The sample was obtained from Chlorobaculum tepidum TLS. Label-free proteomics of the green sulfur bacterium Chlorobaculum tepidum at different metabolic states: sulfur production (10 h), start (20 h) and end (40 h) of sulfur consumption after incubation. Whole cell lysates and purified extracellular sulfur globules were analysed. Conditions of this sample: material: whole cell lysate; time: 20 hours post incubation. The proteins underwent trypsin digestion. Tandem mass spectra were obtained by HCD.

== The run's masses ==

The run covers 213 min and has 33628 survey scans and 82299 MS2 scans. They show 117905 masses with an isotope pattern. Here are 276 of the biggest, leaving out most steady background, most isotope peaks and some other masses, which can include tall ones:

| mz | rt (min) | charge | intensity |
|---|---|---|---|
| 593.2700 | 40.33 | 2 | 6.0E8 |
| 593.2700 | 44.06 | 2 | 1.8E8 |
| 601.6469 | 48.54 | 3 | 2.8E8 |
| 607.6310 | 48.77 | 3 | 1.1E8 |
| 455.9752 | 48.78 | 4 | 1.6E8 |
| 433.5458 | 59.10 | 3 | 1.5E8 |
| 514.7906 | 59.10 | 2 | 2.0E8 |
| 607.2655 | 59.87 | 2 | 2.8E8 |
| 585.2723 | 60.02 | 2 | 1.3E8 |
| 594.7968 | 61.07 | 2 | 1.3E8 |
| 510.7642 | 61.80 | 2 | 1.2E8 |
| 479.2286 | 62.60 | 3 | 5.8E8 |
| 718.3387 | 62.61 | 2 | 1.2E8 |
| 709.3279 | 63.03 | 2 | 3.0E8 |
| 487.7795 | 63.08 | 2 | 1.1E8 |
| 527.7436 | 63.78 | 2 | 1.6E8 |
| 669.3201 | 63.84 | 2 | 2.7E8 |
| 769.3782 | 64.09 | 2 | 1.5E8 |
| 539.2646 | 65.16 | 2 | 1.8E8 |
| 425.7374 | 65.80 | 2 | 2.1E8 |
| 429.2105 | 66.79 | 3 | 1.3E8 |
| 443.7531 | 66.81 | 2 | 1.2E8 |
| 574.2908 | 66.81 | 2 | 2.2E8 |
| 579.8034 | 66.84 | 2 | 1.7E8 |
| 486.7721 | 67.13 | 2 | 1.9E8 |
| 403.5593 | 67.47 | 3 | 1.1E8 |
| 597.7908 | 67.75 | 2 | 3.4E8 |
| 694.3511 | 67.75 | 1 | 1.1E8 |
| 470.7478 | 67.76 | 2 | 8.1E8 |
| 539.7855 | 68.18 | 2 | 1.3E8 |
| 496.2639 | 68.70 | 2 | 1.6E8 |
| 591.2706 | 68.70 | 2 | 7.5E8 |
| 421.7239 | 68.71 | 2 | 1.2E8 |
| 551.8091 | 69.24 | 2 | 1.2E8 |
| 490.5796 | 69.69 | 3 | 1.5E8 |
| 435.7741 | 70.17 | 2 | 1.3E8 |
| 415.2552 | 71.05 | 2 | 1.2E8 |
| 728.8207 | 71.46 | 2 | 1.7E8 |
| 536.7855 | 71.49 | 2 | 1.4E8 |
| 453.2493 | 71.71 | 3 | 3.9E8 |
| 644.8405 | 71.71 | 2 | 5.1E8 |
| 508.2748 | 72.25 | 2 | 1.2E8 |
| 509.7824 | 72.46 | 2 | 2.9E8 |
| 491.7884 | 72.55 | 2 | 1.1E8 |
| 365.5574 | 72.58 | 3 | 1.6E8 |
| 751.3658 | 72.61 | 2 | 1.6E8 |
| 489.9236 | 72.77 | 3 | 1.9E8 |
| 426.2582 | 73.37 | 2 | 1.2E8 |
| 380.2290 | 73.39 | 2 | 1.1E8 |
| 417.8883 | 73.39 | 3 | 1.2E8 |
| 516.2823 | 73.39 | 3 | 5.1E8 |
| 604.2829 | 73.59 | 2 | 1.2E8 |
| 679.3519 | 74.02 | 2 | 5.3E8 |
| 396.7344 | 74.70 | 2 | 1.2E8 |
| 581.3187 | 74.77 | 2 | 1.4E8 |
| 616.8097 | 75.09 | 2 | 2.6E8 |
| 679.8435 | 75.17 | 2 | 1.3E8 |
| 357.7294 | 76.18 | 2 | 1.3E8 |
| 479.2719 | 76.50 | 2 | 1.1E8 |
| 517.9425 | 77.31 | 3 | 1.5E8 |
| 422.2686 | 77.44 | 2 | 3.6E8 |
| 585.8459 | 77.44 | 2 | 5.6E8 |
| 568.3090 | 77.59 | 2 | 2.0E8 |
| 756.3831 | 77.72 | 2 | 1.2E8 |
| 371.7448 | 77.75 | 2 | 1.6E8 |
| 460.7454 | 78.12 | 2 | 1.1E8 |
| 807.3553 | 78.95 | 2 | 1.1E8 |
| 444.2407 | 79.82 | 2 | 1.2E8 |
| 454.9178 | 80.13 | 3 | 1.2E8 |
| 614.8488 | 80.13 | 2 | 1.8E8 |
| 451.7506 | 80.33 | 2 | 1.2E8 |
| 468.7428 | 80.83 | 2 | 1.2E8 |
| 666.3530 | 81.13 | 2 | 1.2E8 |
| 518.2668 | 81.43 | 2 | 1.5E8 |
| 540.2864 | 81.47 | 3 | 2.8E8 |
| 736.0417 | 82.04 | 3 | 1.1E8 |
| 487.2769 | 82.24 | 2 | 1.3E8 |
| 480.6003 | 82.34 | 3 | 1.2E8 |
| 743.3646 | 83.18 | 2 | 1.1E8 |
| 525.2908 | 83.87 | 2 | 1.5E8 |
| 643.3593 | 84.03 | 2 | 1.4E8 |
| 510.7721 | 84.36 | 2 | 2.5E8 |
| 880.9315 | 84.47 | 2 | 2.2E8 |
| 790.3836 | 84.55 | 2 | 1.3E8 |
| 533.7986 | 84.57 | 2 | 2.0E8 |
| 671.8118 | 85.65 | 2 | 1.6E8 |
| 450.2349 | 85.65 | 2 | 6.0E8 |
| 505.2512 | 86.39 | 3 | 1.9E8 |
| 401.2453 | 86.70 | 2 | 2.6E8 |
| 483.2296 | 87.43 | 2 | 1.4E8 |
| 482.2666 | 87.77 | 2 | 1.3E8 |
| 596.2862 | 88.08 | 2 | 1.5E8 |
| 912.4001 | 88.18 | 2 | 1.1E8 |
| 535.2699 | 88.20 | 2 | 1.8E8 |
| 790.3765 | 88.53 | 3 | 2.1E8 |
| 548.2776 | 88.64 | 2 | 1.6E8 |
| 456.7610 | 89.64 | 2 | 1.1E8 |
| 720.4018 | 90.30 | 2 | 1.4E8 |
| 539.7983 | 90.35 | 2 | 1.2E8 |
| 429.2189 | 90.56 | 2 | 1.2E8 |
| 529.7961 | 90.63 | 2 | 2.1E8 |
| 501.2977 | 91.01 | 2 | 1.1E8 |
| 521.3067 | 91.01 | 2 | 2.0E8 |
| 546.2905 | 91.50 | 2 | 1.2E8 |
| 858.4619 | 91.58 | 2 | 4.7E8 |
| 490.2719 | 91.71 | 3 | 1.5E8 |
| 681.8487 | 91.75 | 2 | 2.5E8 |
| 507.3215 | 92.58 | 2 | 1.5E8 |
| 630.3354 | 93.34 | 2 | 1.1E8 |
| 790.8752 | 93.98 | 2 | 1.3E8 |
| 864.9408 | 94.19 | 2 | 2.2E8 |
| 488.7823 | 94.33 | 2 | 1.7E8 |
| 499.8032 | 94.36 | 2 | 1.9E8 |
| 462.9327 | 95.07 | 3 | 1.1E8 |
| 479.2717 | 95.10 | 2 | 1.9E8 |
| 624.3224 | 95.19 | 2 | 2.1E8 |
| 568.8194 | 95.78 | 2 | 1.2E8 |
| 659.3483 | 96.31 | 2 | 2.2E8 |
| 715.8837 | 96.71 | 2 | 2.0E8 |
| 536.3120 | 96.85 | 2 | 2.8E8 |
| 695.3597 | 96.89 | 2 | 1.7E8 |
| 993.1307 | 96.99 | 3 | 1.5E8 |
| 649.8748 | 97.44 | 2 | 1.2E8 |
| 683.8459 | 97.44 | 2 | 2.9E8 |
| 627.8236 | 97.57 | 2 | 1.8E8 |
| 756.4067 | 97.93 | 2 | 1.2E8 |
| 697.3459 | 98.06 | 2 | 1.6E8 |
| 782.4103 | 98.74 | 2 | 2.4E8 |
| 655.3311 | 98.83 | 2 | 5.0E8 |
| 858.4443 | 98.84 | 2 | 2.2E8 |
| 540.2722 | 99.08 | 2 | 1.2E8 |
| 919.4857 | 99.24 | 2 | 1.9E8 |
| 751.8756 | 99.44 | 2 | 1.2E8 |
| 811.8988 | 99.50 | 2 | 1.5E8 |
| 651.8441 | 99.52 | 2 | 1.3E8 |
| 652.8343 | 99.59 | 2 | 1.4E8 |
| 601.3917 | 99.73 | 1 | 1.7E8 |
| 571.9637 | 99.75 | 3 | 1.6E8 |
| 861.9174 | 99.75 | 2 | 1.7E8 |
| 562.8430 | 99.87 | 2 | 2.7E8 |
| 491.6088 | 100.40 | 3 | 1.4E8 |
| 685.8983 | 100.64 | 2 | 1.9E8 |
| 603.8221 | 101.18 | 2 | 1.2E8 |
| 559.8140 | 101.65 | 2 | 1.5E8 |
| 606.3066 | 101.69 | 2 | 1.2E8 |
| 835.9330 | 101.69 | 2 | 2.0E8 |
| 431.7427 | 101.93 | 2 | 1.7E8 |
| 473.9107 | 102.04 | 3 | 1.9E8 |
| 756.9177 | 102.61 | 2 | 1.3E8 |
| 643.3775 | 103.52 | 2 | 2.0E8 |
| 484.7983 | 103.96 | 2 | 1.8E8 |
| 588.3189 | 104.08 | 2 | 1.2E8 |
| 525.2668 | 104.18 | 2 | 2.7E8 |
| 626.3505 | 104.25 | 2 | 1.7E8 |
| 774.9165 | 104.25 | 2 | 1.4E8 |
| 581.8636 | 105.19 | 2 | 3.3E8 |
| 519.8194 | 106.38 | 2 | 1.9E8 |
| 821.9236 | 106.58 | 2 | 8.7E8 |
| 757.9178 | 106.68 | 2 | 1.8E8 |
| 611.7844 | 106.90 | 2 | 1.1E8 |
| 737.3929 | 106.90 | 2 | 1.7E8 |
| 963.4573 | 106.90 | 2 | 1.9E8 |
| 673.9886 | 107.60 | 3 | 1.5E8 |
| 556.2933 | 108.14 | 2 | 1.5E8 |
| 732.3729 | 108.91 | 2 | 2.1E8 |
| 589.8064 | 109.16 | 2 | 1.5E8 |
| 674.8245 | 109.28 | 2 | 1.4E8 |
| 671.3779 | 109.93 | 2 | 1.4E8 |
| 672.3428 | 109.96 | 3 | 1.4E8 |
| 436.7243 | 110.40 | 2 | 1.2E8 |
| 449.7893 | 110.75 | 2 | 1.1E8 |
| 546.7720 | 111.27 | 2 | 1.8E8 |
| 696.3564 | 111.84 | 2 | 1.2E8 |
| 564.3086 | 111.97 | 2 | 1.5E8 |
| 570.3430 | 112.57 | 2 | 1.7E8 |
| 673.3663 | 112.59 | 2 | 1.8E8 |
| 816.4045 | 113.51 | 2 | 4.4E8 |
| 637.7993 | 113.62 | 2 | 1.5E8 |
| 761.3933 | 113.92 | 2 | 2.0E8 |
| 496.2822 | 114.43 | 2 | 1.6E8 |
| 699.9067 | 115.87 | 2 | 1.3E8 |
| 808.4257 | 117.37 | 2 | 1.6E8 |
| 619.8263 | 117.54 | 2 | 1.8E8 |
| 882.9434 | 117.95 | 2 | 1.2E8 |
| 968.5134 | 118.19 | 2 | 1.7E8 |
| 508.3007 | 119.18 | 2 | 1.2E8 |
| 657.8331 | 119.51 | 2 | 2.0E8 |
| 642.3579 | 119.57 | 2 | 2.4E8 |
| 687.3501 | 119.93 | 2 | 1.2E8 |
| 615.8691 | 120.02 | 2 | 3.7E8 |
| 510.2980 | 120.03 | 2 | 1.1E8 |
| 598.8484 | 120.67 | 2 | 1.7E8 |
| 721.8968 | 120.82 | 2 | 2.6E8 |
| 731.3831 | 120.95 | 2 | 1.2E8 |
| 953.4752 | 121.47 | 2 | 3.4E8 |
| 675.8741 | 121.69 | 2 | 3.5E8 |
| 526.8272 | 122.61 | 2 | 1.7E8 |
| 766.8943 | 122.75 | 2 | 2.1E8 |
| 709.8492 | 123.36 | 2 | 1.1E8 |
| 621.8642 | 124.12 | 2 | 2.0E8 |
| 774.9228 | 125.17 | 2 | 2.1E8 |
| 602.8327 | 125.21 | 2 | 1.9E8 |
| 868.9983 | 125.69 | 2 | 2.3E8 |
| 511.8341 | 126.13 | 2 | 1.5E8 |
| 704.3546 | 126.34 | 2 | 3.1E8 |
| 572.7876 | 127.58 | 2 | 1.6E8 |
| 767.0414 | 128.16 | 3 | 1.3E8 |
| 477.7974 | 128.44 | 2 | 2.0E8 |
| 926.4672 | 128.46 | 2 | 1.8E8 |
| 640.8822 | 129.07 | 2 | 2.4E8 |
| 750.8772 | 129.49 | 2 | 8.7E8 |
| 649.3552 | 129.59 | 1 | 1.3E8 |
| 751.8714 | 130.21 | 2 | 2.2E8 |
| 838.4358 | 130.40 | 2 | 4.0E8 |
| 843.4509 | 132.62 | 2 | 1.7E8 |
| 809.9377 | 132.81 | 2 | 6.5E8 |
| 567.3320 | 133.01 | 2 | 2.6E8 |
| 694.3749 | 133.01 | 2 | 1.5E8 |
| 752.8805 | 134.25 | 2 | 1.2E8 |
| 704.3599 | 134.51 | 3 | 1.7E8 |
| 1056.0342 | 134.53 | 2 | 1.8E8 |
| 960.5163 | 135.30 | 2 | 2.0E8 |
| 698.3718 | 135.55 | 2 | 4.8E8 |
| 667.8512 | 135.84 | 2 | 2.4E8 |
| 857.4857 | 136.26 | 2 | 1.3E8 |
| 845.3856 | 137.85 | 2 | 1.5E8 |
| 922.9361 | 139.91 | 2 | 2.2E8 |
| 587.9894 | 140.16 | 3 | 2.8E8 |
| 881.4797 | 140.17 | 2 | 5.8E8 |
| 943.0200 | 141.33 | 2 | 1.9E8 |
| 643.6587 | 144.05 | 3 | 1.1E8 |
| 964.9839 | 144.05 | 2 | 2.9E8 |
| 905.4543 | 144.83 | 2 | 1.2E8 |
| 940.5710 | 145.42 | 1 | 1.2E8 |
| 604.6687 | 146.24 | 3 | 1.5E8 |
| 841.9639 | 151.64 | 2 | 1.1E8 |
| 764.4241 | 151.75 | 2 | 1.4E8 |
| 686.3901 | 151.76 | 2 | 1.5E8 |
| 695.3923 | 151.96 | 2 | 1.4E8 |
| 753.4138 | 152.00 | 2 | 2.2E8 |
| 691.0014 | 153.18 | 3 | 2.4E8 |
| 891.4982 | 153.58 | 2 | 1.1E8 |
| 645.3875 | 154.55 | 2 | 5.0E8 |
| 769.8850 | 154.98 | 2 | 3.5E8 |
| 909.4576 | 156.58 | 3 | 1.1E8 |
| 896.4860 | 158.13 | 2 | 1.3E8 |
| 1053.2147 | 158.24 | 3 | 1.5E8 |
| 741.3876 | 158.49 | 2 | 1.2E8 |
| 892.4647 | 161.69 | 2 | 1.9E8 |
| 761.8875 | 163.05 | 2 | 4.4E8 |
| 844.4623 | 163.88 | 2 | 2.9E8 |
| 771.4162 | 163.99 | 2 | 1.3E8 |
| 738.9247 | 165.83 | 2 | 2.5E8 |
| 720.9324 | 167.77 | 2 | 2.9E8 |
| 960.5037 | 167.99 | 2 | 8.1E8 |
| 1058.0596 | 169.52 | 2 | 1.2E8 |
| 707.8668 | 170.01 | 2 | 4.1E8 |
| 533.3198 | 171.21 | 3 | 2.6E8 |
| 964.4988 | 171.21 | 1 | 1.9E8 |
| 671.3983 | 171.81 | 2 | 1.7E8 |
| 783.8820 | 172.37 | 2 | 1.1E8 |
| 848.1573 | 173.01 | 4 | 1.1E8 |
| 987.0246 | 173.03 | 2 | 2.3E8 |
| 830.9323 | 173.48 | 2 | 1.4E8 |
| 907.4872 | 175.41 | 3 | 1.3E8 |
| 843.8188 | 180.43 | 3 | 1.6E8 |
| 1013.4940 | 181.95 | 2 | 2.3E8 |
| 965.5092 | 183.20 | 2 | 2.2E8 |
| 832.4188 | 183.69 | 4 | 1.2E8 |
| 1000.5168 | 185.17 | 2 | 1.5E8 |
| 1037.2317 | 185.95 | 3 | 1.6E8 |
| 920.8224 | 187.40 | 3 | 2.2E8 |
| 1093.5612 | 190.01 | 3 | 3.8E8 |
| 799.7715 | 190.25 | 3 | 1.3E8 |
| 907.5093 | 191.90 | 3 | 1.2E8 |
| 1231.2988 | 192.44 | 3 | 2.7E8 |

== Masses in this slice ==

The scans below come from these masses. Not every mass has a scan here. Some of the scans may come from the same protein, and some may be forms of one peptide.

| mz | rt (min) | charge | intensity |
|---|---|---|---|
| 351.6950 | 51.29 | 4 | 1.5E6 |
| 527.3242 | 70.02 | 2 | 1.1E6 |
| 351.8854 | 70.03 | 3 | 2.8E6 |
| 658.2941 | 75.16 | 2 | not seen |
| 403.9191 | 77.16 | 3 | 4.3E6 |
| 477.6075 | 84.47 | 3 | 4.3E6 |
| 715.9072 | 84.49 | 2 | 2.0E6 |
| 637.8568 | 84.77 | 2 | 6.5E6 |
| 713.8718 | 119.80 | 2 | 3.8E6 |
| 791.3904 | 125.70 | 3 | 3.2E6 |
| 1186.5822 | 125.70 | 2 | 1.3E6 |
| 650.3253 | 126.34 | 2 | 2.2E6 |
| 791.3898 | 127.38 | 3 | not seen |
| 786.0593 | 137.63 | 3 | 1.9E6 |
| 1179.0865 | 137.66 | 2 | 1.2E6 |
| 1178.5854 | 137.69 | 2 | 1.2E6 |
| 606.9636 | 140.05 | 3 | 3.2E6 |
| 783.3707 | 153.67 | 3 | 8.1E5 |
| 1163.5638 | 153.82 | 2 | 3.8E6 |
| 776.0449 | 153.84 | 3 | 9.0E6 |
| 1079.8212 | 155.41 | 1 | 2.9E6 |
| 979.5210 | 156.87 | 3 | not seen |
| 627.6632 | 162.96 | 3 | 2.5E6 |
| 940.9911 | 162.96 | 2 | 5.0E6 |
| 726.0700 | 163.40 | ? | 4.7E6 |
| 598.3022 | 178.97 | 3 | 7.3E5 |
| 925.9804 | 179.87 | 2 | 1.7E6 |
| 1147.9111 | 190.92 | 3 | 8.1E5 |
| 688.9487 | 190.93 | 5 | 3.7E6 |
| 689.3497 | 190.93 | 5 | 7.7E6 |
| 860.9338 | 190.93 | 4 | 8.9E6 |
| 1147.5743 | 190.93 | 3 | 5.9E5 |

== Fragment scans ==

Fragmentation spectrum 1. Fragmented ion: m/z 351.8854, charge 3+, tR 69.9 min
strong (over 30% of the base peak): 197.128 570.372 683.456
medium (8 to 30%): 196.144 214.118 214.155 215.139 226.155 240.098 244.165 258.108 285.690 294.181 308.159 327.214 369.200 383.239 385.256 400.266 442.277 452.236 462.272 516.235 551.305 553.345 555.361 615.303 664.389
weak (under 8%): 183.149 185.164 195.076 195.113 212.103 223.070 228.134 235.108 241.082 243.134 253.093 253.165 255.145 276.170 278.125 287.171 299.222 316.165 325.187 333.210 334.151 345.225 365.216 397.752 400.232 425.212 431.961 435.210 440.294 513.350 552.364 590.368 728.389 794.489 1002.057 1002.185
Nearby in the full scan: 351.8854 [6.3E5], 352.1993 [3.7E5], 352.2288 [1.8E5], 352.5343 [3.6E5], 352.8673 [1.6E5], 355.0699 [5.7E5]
Top candidate: LEQIGLRPK
Estimated probability: 99%
Protein: Phenylalanine--tRNA ligase beta subunit (pheT, Q8KEF9)
Peaks accounted for: 215.139 a2, 226.155 y2-H2O, 243.134 b2, 244.165 y2, 285.690 y5^2, 327.214 int GLR, 383.239 y3-NH3, 397.752 y7-NH3^2, 400.266 y3, 462.272 y8-NH3^2, 513.350 y4, 553.345 y5-NH3, 570.372 y5, 683.456 y6, 794.489 y7-NH3
Looks chimeric with: IGGVLVM[Oxidation]GHR, charge 3, m/z 352.20; its peaks: 228.134 b3, 369.200 y3, 516.235 y4, 615.303 y5, 728.389 y6

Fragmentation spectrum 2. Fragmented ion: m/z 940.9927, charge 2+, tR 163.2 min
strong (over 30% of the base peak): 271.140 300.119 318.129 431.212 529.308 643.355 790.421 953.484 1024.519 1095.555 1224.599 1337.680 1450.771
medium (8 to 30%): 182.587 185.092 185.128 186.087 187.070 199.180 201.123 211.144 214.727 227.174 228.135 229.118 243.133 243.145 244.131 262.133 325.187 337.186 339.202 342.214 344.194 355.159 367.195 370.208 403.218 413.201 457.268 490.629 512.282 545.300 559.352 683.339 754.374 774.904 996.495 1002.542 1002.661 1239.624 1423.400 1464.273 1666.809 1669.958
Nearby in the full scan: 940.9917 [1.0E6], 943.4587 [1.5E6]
Top candidate: TTDILLEAAYFNPASVR
Estimated probability: 99%
Protein: Phenylalanine--tRNA ligase beta subunit (pheT, Q8KEF9)
Peaks accounted for: 185.092 b2-H2O, 199.180 int IL-CO, 201.123 int DI-CO, 227.174 int IL, 229.118 int DI, 243.133 int LE, 300.119 b3-H2O, 318.129 b3, 344.194 y3-NH3, 403.218 a4, 413.201 b4-H2O, 431.212 b4, 512.282 y5-NH3, 529.308 y5, 643.355 y6, 790.421 y7, 953.484 y8, 1024.519 y9, 1095.555 y10, 1224.599 y11, 1337.680 y12, 1450.771 y13

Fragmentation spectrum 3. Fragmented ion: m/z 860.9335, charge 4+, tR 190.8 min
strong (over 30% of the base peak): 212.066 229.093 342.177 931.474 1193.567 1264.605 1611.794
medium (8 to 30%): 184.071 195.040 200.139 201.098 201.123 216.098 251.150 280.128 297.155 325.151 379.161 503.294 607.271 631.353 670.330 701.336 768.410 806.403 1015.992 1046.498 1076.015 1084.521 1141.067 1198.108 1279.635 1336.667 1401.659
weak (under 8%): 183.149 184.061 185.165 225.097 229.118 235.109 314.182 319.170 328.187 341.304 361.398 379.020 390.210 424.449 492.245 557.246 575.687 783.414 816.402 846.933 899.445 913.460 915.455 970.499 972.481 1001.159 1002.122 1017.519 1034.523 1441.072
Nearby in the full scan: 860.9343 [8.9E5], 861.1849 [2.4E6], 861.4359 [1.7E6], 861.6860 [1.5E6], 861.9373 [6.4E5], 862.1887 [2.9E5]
Top candidate: NNIVDITNYILHSFGQPLHAFDYHQLAGSR
Estimated probability: 99%
Protein: Phenylalanine--tRNA ligase beta subunit (pheT, Q8KEF9)
Peaks accounted for: 201.098 a2, 201.123 int DI-CO, 212.066 b2-NH3, 216.098 int TN, 225.097 int HS, 229.093 b2, 229.118 int DI, 235.109 int SF, 251.150 int LH, 314.182 a3, 319.170 y3, 325.151 b3-NH3, 328.187 int IVD, 342.177 b3, 379.161 int TNY, 390.210 y4, 492.245 int ITNY, 503.294 y5, 631.353 y6, 701.336 y12^2, 768.410 y7, 806.403 y14^2, 913.460 y8-H2O, 915.455 b16^2, 931.474 y8, 972.481 y17^2, 1015.992 y18^2, 1046.498 y9, 1076.015 y19-NH3^2, 1084.521 y19^2, 1141.067 y20^2, 1193.567 y10, 1198.108 b21^2, 1264.605 y11, 1401.659 y12, 1611.794 y14

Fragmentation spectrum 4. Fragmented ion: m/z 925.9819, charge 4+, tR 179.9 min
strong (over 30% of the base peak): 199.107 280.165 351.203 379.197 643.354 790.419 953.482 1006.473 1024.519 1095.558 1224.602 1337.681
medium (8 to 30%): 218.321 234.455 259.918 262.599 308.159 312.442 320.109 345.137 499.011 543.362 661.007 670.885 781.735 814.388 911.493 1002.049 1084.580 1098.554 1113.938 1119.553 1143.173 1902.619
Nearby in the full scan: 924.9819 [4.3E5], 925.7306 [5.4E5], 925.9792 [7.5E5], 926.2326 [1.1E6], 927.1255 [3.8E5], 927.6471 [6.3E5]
Top candidate: EPVAIGGVMGGLHSAVTDKTTDILLEAAYFNPASVR picked at isotope +1
Estimated probability: 60%
Protein: Phenylalanine--tRNA ligase beta subunit (pheT, Q8KEF9), if the peptide is right
Peaks accounted for: 199.107 a2, 308.159 b3-H2O, 379.197 b4-H2O, 643.354 y6, 790.419 y7, 953.482 y8, 1024.519 y9, 1095.558 y10, 1224.602 y11, 1337.681 y12

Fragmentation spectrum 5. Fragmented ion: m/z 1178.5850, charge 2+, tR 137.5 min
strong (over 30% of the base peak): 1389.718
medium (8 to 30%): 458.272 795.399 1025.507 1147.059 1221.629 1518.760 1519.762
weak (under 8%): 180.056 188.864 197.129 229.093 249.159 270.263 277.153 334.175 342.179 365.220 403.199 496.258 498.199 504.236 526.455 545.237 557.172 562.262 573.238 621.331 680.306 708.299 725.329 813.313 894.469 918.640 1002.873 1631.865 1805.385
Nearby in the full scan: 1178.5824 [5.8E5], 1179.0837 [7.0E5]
Top candidate: LYGYNNLEPAPVMVSSYPVSR
Estimated probability: 99%
Protein: Phenylalanine--tRNA ligase beta subunit (pheT, Q8KEF9)
Peaks accounted for: 197.129 int PV, 229.093 int NN, 249.159 a2, 277.153 b2, 334.175 b3, 342.179 int NNL, 365.220 int PAPV, 458.272 y4, 496.258 int PAPVM, 498.199 int YGYN, 621.331 y5, 708.299 b6-NH3, 725.329 b6, 795.399 y7, 894.469 y8, 1025.507 y9, 1221.629 y11, 1389.718 y13, 1518.760 y14, 1519.762 y14 iso1

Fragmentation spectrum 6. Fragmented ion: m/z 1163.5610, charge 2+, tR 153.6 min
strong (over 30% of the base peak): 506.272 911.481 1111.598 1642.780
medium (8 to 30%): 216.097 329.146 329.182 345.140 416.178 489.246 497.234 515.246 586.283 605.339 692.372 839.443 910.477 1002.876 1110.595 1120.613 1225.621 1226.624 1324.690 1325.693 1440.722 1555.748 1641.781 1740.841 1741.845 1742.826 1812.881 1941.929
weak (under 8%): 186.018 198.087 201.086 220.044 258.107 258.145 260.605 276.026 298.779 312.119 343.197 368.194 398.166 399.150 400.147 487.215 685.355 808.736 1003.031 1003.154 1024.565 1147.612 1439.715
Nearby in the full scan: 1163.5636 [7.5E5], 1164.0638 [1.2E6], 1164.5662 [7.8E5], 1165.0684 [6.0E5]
Top candidate: AVSQEAVSDDVDSIAFSVPSFR
Estimated probability: 99%
Protein: Phenylalanine--tRNA ligase beta subunit (pheT, Q8KEF9)
Peaks accounted for: 198.087 int SQ-H2O, 201.086 int EA, 216.097 int SQ, 258.107 int QE, 258.145 b3, 329.146 int QEA, 345.140 int SQE, 368.194 b4-H2O, 416.178 int SQEA, 489.246 y4-NH3, 497.234 b5-H2O, 506.272 y4, 515.246 b5, 586.283 b6, 605.339 y5, 685.355 b7, 692.372 y6, 839.443 y7, 910.477 y8, 1110.595 y10, 1225.621 y11, 1226.624 y11 iso1, 1324.690 y12, 1439.715 y13, 1641.781 y15, 1740.841 y16

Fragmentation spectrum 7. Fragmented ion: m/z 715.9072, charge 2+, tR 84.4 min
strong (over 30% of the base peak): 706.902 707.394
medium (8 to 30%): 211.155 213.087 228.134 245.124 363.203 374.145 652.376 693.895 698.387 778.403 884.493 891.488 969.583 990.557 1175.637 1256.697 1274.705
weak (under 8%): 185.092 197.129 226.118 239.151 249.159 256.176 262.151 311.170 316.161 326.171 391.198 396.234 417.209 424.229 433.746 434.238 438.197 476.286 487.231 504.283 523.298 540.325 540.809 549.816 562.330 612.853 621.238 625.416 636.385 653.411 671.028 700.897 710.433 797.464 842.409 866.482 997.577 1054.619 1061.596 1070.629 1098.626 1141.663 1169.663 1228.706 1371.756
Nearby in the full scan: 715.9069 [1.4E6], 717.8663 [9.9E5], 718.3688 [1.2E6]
Top candidate: RVNAVLGSSITASR
Estimated probability: 99%
Protein: Phenylalanine--tRNA ligase beta subunit (pheT, Q8KEF9)
Peaks accounted for: 239.151 b2-NH3, 245.124 y2-NH3, 256.176 b2, 262.151 y2, 316.161 y3-NH3, 417.209 y4-NH3, 424.229 b4-NH3, 433.746 b9-H2O^2, 434.238 y4, 523.298 b5-NH3, 540.325 b5, 540.809 b11-H2O^2, 549.816 b11^2, 625.416 a6, 636.385 b6-NH3, 653.411 b6, 706.902 parent-H2O^2, 707.394 parent-NH3^2, 710.433 b7, 778.403 y8, 797.464 b8, 866.482 b9-H2O, 884.493 b9, 891.488 y9, 969.583 a10, 990.557 y10, 997.577 b10, 1061.596 y11, 1070.629 a11, 1098.626 b11, 1141.663 a12, 1169.663 b12, 1175.637 y12, 1228.706 a13, 1256.697 b13, 1274.705 y13

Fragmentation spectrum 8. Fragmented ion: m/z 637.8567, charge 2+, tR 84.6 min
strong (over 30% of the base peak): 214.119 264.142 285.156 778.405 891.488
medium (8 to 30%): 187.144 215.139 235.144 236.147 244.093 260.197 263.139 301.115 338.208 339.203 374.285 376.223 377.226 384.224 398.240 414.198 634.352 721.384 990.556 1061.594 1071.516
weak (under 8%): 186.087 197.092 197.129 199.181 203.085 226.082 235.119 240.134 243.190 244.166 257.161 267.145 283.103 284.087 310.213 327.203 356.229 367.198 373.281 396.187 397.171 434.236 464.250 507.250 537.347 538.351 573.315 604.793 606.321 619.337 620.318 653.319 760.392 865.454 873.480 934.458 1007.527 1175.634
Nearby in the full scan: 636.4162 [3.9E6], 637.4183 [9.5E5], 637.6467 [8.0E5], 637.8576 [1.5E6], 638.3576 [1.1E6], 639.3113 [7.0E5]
Against scan 7, this peptide measures about 156.10 Da lighter. Recurring here: scan 7's y4, y8, y9, y10, y11 and y12. Shifted by that mass: that scan's b5 to 384.224 (b4 here).
Top candidate: VNAVLGSSITASR
Estimated probability: 99%
Protein: Phenylalanine--tRNA ligase beta subunit (pheT, Q8KEF9)
Peaks accounted for: 186.087 int NA, 187.144 int IT-CO, 197.092 b2-NH3, 197.129 int IT-H2O, 214.119 b2, 215.139 int IT, 257.161 a3, 267.145 b3-H2O, 285.156 b3, 356.229 a4, 367.198 b4-NH3, 384.224 b4, 398.240 int NAVL, 434.236 y4, 634.352 y6, 721.384 y7, 760.392 y8-H2O, 778.405 y8, 873.480 y9-H2O, 891.488 y9, 990.556 y10, 1061.594 y11, 1175.634 y12

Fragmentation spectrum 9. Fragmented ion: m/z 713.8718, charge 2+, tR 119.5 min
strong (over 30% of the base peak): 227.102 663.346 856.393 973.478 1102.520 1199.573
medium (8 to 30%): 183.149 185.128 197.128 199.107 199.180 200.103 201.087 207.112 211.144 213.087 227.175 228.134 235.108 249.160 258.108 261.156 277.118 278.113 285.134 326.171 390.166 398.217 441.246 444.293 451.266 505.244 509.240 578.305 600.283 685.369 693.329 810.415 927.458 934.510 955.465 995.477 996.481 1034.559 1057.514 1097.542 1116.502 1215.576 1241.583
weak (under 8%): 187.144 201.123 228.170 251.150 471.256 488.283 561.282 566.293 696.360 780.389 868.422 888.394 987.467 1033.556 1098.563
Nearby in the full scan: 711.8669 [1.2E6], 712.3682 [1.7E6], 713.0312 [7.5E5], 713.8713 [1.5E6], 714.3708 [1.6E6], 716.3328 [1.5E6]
Top candidate: KVPEYFPDYLR
Estimated probability: 99%
Protein: Phenylalanine--tRNA ligase beta subunit (pheT, Q8KEF9)
Peaks accounted for: 211.144 b2-NH3, 228.170 b2, 326.171 int VPE, 390.166 int PEY, 451.266 y3, 566.293 y4, 663.346 y5, 810.415 y6, 955.465 y7-H2O, 973.478 y7, 1102.520 y8, 1199.573 y9

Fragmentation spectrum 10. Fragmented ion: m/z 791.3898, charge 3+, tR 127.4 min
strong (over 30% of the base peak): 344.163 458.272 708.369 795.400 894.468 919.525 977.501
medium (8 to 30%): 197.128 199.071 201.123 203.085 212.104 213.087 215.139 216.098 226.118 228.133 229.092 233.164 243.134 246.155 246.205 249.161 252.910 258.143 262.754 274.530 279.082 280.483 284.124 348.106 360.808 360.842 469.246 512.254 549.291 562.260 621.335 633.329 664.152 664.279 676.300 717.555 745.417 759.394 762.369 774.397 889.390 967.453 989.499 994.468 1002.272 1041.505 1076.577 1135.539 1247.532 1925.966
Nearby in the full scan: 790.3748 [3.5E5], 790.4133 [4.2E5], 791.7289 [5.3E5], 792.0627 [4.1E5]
Against scan 5, this peptide measures about 15.99 Da heavier. Recurring here: that scan's y4, y5, y7 and y8. Shifted by that mass: scan 5's y9 to 1041.505.
Top candidate: LYGYNNLEPAPVM[Oxidation]VSSYPVSR
Estimated probability: 90%
Protein: Phenylalanine--tRNA ligase beta subunit (pheT, Q8KEF9)
Peaks accounted for: 249.161 a2, 344.163 int PVM[Oxidation], 458.272 y4, 512.254 y9-H2O^2, 621.335 y5, 708.369 y6, 795.400 y7, 894.468 y8, 967.453 b8, 977.501 y9-CH4SO, 1041.505 y9, 1076.577 y10-CH4SO, 1135.539 b10

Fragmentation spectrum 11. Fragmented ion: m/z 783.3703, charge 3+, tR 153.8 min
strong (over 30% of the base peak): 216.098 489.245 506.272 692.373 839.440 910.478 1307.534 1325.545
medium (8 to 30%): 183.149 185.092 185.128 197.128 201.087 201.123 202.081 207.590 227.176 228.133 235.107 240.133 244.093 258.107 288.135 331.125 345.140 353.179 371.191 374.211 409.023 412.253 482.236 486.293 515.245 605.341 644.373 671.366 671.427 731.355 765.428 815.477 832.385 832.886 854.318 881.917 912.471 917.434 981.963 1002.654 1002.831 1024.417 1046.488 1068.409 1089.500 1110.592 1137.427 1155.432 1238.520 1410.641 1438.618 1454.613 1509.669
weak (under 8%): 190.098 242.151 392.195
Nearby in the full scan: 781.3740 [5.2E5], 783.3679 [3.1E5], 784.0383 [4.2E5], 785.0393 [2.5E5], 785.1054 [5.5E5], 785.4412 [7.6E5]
Relative to scan 6, this peptide measures about 21.98 Da heavier. Shared peaks include that scan's b5, y4, y5, y6, y7, y8 and y10.
Top candidate: AVSQEAVSDDVDSIAFSVPSFR plus a sodium ion in place of a proton (+21.982 Da), site not determined
Estimated probability: 90%
Protein: Phenylalanine--tRNA ligase beta subunit (pheT, Q8KEF9)
Peaks accounted for: 185.092 int PS, 185.128 int IA, 197.128 int VP, 201.087 int EA, 201.123 int SI, 216.098 int SQ, 235.107 int FS, 240.133 b3-H2O, 258.107 int QE, 345.140 int SQE, 371.191 int SVPS, 392.195 y3-NH3, 489.245 y4-NH3, 506.272 y4, 515.245 b5, 605.341 y5, 692.373 y6, 731.355 y13^2, 832.385 y15^2, 832.886 y15^2 iso1, 839.440 y7, 881.917 y16^2, 910.478 y8, 917.434 y17^2, 981.963 y18^2, 1024.417 b10, 1089.500 y20^2, 1110.592 y10, 1238.520 b12, 1307.534 b13-H2O, 1325.545 b13, 1410.641 a14, 1438.618 b14, 1509.669 b15

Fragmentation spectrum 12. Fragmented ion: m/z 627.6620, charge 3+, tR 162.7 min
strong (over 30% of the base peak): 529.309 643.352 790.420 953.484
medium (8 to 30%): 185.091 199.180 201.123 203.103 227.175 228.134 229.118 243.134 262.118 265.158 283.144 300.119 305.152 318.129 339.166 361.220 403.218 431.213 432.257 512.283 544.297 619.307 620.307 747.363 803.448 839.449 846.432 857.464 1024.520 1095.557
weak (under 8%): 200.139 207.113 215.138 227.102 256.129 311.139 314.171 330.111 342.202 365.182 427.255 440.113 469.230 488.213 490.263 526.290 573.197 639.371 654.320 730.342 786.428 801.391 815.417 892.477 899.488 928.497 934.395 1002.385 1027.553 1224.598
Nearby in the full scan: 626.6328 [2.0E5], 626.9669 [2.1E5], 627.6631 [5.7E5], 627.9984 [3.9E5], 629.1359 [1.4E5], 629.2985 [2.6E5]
Same neutral mass as scan 2, at another charge. Shared peaks include that scan's b4, y5, y6, y7, y8, y9, y10 and y11.
Top candidate: TTDILLEAAYFNPASVR
Estimated probability: 99%
Protein: Phenylalanine--tRNA ligase beta subunit (pheT, Q8KEF9)
Peaks accounted for: 185.091 b2-H2O, 199.180 int IL-CO, 201.123 int DI-CO, 203.103 b2, 215.138 int LE-CO, 227.175 int IL, 229.118 int DI, 243.134 int LE, 256.129 int PAS, 262.118 int FN, 265.158 y5^2, 283.144 int YF-CO, 300.119 b3-H2O, 311.139 int YF, 314.171 int LEA, 318.129 b3, 342.202 int DIL, 361.220 y3, 403.218 a4, 427.255 int LLEA, 431.213 b4, 432.257 y4, 512.283 y5-NH3, 526.290 b5-H2O, 529.309 y5, 544.297 b5, 639.371 b6-H2O, 643.352 y6, 786.428 b7, 790.420 y7, 839.449 b8-H2O, 857.464 b8, 928.497 b9, 953.484 y8, 1024.520 y9, 1095.557 y10, 1224.598 y11

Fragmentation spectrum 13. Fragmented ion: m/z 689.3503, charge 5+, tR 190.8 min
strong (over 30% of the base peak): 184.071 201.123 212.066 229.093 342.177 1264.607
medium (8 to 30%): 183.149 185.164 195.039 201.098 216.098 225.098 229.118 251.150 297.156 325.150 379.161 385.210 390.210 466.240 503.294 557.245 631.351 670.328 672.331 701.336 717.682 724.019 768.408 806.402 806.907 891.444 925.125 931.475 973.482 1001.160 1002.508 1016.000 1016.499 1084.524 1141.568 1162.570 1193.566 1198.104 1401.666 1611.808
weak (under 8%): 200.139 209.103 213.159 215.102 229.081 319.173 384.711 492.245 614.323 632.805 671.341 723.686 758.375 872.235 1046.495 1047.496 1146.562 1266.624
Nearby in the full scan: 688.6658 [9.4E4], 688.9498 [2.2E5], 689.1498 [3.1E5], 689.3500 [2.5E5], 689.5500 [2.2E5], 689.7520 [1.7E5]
Top candidate: NNIVDITNYILHSFGQPLHAFDYHQLAGSR picked at isotope +2
Estimated probability: 98%
Protein: Phenylalanine--tRNA ligase beta subunit (pheT, Q8KEF9)
Peaks accounted for: 185.164 int IV-CO, 201.098 a2, 201.123 int DI-CO, 209.103 int HA, 212.066 b2-NH3, 213.159 int IV, 215.102 int VD, 216.098 int TN, 225.098 int HS, 229.093 b2, 229.118 int DI, 251.150 int LH, 319.173 y3, 325.150 b3-NH3, 342.177 b3, 379.161 int TNY, 384.711 y7^2, 385.210 y7^2 iso1, 390.210 y4, 466.240 y8^2, 492.245 int ITNY, 503.294 y5, 614.323 y6-NH3, 631.351 y6, 632.805 y11^2, 701.336 y12^2, 768.408 y7, 806.402 y14^2, 806.907 y14^2 iso1, 931.475 y8, 1016.000 y18^2, 1016.499 y18^2 iso1, 1046.495 y9, 1047.496 y9 iso1, 1084.524 y19^2, 1193.566 y10, 1198.104 b21^2, 1264.607 y11, 1401.666 y12, 1611.808 y14

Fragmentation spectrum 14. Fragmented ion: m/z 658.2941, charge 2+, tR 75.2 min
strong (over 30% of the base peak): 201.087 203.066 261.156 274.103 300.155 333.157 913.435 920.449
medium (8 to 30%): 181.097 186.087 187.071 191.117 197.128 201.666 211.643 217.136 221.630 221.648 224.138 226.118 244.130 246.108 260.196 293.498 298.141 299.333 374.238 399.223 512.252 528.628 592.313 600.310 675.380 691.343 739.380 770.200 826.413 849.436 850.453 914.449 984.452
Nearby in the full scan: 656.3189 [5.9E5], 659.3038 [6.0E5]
Top candidate: SDAESSFM[Oxidation]ALNK
Estimated probability: 99%
Protein: Phenylalanine--tRNA ligase beta subunit (pheT, Q8KEF9)
Peaks accounted for: 203.066 b2, 244.130 y2-NH3, 246.108 a3, 261.156 y2, 274.103 b3, 374.238 y3, 592.313 y5, 675.380 y6-CH4SO, 739.380 y6, 826.413 y7

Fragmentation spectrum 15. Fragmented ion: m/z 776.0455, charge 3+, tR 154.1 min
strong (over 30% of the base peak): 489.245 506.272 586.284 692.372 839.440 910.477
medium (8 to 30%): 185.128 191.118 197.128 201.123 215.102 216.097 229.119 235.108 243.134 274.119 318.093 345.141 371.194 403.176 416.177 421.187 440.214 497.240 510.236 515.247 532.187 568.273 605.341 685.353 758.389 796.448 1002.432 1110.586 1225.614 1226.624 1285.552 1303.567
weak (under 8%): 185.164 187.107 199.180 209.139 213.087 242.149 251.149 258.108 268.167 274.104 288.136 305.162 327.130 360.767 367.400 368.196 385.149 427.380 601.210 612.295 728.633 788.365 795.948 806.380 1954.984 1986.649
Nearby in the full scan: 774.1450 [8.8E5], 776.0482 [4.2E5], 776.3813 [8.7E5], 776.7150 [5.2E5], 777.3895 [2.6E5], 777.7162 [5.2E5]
Same neutral mass as scan 6, at another charge. Recurring here: that scan's b7, y4, y5, y6, y7, y8, y10 and y11.
Top candidate: AVSQEAVSDDVDSIAFSVPSFR
Estimated probability: 99%
Protein: Phenylalanine--tRNA ligase beta subunit (pheT, Q8KEF9)
Peaks accounted for: 185.128 int IA, 187.107 int VS, 197.128 int VP, 201.123 int SI, 215.102 int DV, 216.097 int SQ, 235.108 int FS, 258.108 int QE, 305.162 y2-NH3, 318.093 int SDD, 327.130 int SQE-H2O, 345.141 int SQE, 368.196 b4-H2O, 371.194 int SVPS, 416.177 int SQEA, 489.245 y4-NH3, 497.240 b5-H2O, 506.272 y4, 515.247 b5, 568.273 b6-H2O, 586.284 b6, 605.341 y5, 685.353 b7, 692.372 y6, 839.440 y7, 910.477 y8, 1002.432 b10, 1110.586 y10, 1225.614 y11, 1226.624 y11 iso1, 1285.552 b13-H2O, 1303.567 b13

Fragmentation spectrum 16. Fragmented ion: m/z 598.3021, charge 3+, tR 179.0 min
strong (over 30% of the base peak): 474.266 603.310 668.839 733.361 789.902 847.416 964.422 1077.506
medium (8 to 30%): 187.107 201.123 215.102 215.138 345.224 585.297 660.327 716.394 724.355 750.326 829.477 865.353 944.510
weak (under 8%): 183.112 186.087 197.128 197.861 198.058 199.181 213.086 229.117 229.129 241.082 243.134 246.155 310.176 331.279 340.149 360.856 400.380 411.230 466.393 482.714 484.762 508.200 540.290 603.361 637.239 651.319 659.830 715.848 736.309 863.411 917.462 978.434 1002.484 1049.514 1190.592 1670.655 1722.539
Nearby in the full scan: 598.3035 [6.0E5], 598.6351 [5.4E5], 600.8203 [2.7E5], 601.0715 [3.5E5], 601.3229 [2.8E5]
Top candidate: VDIEQEIDLIEEVAR with a sodium ion in place of a proton (+21.982 Da); the site is not settled
Estimated probability: 90%
Protein: Phenylalanine--tRNA ligase beta subunit (pheT, Q8KEF9)
Peaks accounted for: 187.107 a2, 201.123 int DI-CO, 215.102 b2, 215.138 int IE-CO, 229.117 int DI, 229.129 y2-NH3, 243.134 int IE, 246.155 y2, 310.176 b3-H2O, 345.224 y3, 474.266 y4, 508.200 int QE[Cation:Na]ID, 603.310 y5, 659.830 y11-H2O^2, 660.327 y11-NH3^2, 668.839 y11^2, 716.394 y6, 724.355 y12-H2O^2, 733.361 y12^2, 736.309 b6, 789.902 y13^2, 829.477 y7, 847.416 y14^2, 944.510 y8, 964.422 b8, 1049.514 a9, 1077.506 b9, 1190.592 b10

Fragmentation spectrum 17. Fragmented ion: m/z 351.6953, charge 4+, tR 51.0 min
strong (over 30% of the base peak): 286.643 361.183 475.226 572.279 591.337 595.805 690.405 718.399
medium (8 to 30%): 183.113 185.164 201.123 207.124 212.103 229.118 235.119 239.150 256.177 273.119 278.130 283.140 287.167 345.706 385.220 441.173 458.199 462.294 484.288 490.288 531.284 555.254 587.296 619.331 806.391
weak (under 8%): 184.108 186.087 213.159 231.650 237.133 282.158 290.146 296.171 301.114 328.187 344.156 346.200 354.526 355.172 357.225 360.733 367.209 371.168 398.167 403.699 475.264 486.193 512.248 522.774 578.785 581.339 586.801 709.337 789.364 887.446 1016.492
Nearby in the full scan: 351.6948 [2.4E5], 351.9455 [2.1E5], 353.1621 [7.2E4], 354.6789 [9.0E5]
Top candidate: IVEVRPHPNADR picked at isotope +1
Estimated probability: 99%
Protein: Phenylalanine--tRNA ligase beta subunit (pheT, Q8KEF9)
Peaks accounted for: 184.108 int PN-CO, 185.164 a2, 186.087 int NA, 201.123 int VE-CO, 207.124 int PH-CO, 212.103 int PN, 213.159 b2, 229.118 int VE, 235.119 int PH, 256.177 int VR, 273.119 y2-NH3, 278.130 y5-NH3^2, 283.140 int PNA, 286.643 y5^2, 290.146 y2, 301.114 int NAD, 328.187 int VEV, 344.156 y3-NH3, 354.526 y9^3, 355.172 y6^2, 361.183 y3, 367.209 int EVR-H2O, 385.220 int EVR, 398.167 int PNAD, 403.699 y7^2, 458.199 y4-NH3, 475.226 y4, 484.288 int VEVR, 490.288 int VRPH, 522.774 y9-NH3^2, 531.284 y9^2, 555.254 y5-NH3, 572.279 y5, 586.801 y10-H2O^2, 587.296 y10-NH3^2, 595.805 y10^2, 709.337 y6, 789.364 y7-NH3, 806.391 y7

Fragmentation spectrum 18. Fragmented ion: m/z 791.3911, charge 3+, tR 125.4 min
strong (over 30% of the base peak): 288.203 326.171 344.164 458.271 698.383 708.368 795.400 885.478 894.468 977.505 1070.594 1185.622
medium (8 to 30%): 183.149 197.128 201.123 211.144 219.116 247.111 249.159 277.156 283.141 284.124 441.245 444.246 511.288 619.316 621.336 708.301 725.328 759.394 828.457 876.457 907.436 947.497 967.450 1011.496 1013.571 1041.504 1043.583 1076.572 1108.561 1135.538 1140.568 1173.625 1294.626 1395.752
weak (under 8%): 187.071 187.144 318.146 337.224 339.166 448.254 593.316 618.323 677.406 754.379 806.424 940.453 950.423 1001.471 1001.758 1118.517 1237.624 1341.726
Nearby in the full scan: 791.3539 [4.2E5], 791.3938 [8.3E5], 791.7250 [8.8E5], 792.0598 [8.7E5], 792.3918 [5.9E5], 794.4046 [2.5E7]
The same precursor as scan 10, but 2 min earlier. Shared peaks include that scan's b8, b10, y4, y5, y6, y7, y8 and y9.
Top candidate: LYGYNNLEPAPVM[Oxidation]VSSYPVSR
Estimated probability: 99%
Protein: Phenylalanine--tRNA ligase beta subunit (pheT, Q8KEF9)
Peaks accounted for: 249.159 a2, 277.156 b2, 344.164 int PVM[Oxidation], 441.245 y4-NH3, 458.271 y4, 619.316 y11^2, 621.336 y5, 708.301 b6-NH3, 708.368 y6, 725.328 b6, 795.400 y7, 876.457 y8-H2O, 894.468 y8, 950.423 b8-NH3, 967.450 b8, 977.505 y9-CH4SO, 1041.504 y9, 1076.572 y10-CH4SO, 1118.517 b10-NH3, 1135.538 b10, 1140.568 y10, 1173.625 y11-CH4SO, 1237.624 y11

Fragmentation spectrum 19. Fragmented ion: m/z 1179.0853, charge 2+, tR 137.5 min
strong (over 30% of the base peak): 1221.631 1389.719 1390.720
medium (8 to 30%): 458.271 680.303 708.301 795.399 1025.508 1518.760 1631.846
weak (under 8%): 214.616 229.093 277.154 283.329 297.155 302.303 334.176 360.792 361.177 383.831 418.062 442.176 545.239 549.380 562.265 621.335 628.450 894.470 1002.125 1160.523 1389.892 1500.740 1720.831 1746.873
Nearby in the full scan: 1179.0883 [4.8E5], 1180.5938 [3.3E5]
Top candidate: LYGYNNLEPAPVMVSSYPVSR picked at isotope +1
Estimated probability: 95%
Protein: Phenylalanine--tRNA ligase beta subunit (pheT, Q8KEF9)
Peaks accounted for: 229.093 int NN, 277.154 b2, 334.176 b3, 458.271 y4, 621.335 y5, 708.301 b6-NH3, 795.399 y7, 894.470 y8, 1025.508 y9, 1221.631 y11, 1389.719 y13, 1390.720 y13 iso1, 1500.740 y14-H2O, 1518.760 y14, 1631.846 y15

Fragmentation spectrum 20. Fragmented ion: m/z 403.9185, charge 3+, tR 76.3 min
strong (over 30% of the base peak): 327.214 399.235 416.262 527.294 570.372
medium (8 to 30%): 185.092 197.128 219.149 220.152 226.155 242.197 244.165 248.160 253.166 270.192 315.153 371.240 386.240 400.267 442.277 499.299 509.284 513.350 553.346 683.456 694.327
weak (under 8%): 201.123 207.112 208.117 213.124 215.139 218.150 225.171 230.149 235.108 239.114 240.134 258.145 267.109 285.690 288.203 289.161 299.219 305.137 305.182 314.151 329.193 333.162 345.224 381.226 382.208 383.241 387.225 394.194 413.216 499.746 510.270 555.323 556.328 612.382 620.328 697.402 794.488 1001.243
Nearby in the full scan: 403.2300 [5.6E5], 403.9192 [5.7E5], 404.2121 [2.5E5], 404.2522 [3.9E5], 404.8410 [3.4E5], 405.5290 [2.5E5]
Relative to scan 1, the neutral mass is about 156.10 Da heavier. The peaks in common include scan 1's y2, y3, y4, y5, y5^2 and y6. Moved by the same mass: that scan's b2 to 399.235 (b3 here).
Top candidate: RLEQIGLRPK
Estimated probability: 99%
Protein: Phenylalanine--tRNA ligase beta subunit (pheT, Q8KEF9)
Peaks accounted for: 226.155 y2-H2O, 242.197 a2, 244.165 y2, 253.166 b2-NH3, 270.192 b2, 285.690 y5^2, 327.214 int GLR, 371.240 a3, 381.226 b3-H2O, 382.208 b3-NH3, 383.241 y3-NH3, 399.235 b3, 400.267 y3, 499.299 a4, 509.284 b4-H2O, 510.270 b4-NH3, 513.350 y4, 527.294 b4, 553.346 y5-NH3, 570.372 y5, 683.456 y6, 697.402 b6, 794.488 y7-NH3

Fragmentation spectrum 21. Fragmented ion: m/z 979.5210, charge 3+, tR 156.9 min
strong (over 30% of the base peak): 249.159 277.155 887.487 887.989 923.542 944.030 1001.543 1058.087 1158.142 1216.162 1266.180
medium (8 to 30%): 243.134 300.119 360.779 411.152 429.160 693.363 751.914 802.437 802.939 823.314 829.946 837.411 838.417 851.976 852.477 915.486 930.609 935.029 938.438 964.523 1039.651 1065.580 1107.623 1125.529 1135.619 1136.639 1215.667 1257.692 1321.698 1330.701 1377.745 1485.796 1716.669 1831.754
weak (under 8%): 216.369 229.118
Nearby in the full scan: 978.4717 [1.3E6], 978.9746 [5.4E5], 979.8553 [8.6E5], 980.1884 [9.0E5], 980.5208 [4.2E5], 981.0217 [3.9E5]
Top candidate: YLETDTVLDIAVTPNRPDALSHLGVAR
Estimated probability: 99%
Protein: Phenylalanine--tRNA ligase beta subunit (pheT, Q8KEF9)
Peaks accounted for: 229.118 int LD, 243.134 int LE, 249.159 a2, 277.155 b2, 751.914 y14^2, 802.437 y15^2, 802.939 y15^2 iso1, 851.976 y16^2, 852.477 y16^2 iso1, 887.487 y17^2, 887.989 y17^2 iso1, 923.542 y9, 935.029 y18-H2O^2, 944.030 y18^2, 1001.543 y19^2, 1058.087 y20^2, 1107.623 y21^2, 1135.619 y11, 1158.142 y22^2, 1215.667 y23^2, 1216.162 y23^2 iso1, 1266.180 y24^2, 1321.698 y25-H2O^2, 1330.701 y25^2, 1485.796 y14-NH3

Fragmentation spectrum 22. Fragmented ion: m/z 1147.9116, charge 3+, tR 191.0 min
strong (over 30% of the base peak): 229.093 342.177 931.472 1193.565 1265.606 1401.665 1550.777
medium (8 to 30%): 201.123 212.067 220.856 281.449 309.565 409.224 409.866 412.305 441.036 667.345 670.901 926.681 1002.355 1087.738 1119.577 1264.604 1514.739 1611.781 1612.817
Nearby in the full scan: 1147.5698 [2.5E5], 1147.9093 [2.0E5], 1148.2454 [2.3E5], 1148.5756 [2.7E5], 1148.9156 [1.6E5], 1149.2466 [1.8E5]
Top candidate: NNIVDITNYILHSFGQPLHAFDYHQLAGSR picked at isotope +1
Estimated probability: 85%
Protein: Phenylalanine--tRNA ligase beta subunit (pheT, Q8KEF9)
Peaks accounted for: 212.067 b2-NH3, 229.093 b2, 342.177 b3, 931.472 y8, 1193.565 y10, 1264.604 y11, 1265.606 y11 iso1, 1401.665 y12, 1514.739 y13

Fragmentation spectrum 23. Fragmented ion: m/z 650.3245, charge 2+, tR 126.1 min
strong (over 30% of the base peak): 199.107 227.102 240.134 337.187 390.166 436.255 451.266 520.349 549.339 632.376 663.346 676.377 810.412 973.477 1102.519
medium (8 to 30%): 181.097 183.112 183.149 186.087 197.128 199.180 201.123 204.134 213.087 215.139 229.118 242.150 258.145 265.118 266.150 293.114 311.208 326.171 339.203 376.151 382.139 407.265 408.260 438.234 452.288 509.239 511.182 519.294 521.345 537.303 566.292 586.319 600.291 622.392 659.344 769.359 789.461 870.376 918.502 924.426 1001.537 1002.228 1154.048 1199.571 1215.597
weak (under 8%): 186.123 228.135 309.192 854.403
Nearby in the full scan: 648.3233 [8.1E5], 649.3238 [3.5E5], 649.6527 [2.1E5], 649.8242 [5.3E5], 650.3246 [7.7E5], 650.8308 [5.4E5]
Top candidate: VPEYFPDYLR picked at isotope +1
Estimated probability: 99%
Protein: Phenylalanine--tRNA ligase beta subunit (pheT, Q8KEF9)
Peaks accounted for: 197.128 b2, 326.171 b3, 376.151 int PDY, 390.166 int PEY, 451.266 y3, 566.292 y4, 600.291 y9^2, 663.346 y5, 810.412 y6, 973.477 y7, 1102.519 y8, 1199.571 y9

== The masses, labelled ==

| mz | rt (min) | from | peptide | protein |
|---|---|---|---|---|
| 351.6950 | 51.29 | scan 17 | IVEVRPHPNADR picked at isotope +1 | pheT |
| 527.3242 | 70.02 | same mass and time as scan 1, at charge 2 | LEQIGLRPK | pheT |
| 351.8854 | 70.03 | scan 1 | LEQIGLRPK | pheT |
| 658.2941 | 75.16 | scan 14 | SDAESSFM[Oxidation]ALNK | pheT |
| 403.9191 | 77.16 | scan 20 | RLEQIGLRPK | pheT |
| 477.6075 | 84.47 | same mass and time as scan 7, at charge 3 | RVNAVLGSSITASR | pheT |
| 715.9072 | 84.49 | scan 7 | RVNAVLGSSITASR | pheT |
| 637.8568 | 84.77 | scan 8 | VNAVLGSSITASR | pheT |
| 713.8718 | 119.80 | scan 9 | KVPEYFPDYLR | pheT |
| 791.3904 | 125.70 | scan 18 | LYGYNNLEPAPVM[Oxidation]VSSYPVSR | pheT |
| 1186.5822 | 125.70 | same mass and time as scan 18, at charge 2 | LYGYNNLEPAPVM[Oxidation]VSSYPVSR | pheT |
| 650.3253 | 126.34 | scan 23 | VPEYFPDYLR picked at isotope +1 | pheT |
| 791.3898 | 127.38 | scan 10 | LYGYNNLEPAPVM[Oxidation]VSSYPVSR | pheT |
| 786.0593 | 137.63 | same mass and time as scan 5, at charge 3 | LYGYNNLEPAPVMVSSYPVSR | pheT |
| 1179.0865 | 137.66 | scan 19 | LYGYNNLEPAPVMVSSYPVSR picked at isotope +1 | pheT |
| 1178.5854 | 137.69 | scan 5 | LYGYNNLEPAPVMVSSYPVSR | pheT |
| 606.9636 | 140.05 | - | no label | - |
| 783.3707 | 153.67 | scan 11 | AVSQEAVSDDVDSIAFSVPSFR, carrying a sodium ion in place of a proton (+21.982 Da) at an undetermined site | pheT |
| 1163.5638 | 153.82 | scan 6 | AVSQEAVSDDVDSIAFSVPSFR | pheT |
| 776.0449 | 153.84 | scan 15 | AVSQEAVSDDVDSIAFSVPSFR | pheT |
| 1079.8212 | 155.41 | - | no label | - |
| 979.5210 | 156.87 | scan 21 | YLETDTVLDIAVTPNRPDALSHLGVAR | pheT |
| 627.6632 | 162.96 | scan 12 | TTDILLEAAYFNPASVR | pheT |
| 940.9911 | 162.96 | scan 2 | TTDILLEAAYFNPASVR | pheT |
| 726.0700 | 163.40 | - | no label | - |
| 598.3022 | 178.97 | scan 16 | VDIEQEIDLIEEVAR plus a sodium ion in place of a proton (+21.982 Da), site not determined | pheT |
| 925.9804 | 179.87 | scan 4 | EPVAIGGVMGGLHSAVTDKTTDILLEAAYFNPASVR picked at isotope +1 (uncertain) | pheT, if the peptide is right |
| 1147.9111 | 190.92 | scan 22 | NNIVDITNYILHSFGQPLHAFDYHQLAGSR picked at isotope +1 | pheT |
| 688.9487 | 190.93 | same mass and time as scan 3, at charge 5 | NNIVDITNYILHSFGQPLHAFDYHQLAGSR | pheT |
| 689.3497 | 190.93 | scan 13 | NNIVDITNYILHSFGQPLHAFDYHQLAGSR picked at isotope +2 | pheT |
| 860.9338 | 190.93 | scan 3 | NNIVDITNYILHSFGQPLHAFDYHQLAGSR | pheT |
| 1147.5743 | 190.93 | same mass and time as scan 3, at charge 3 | NNIVDITNYILHSFGQPLHAFDYHQLAGSR | pheT |

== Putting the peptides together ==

- Scans 1, 2, 3, 5, 6, 7, 8, 9, 10, 11, 12, 13, 14, 15, 16, 17, 18, 19, 20, 21, 22 and 23: 14 peptides of Phenylalanine--tRNA ligase beta subunit (pheT, Q8KEF9). These scans cover residues 51-62, 155-181, 237-276, 281-292, 328-344, 410-423 and 435-503 of its 810 residues. Scan 4 may belong here too.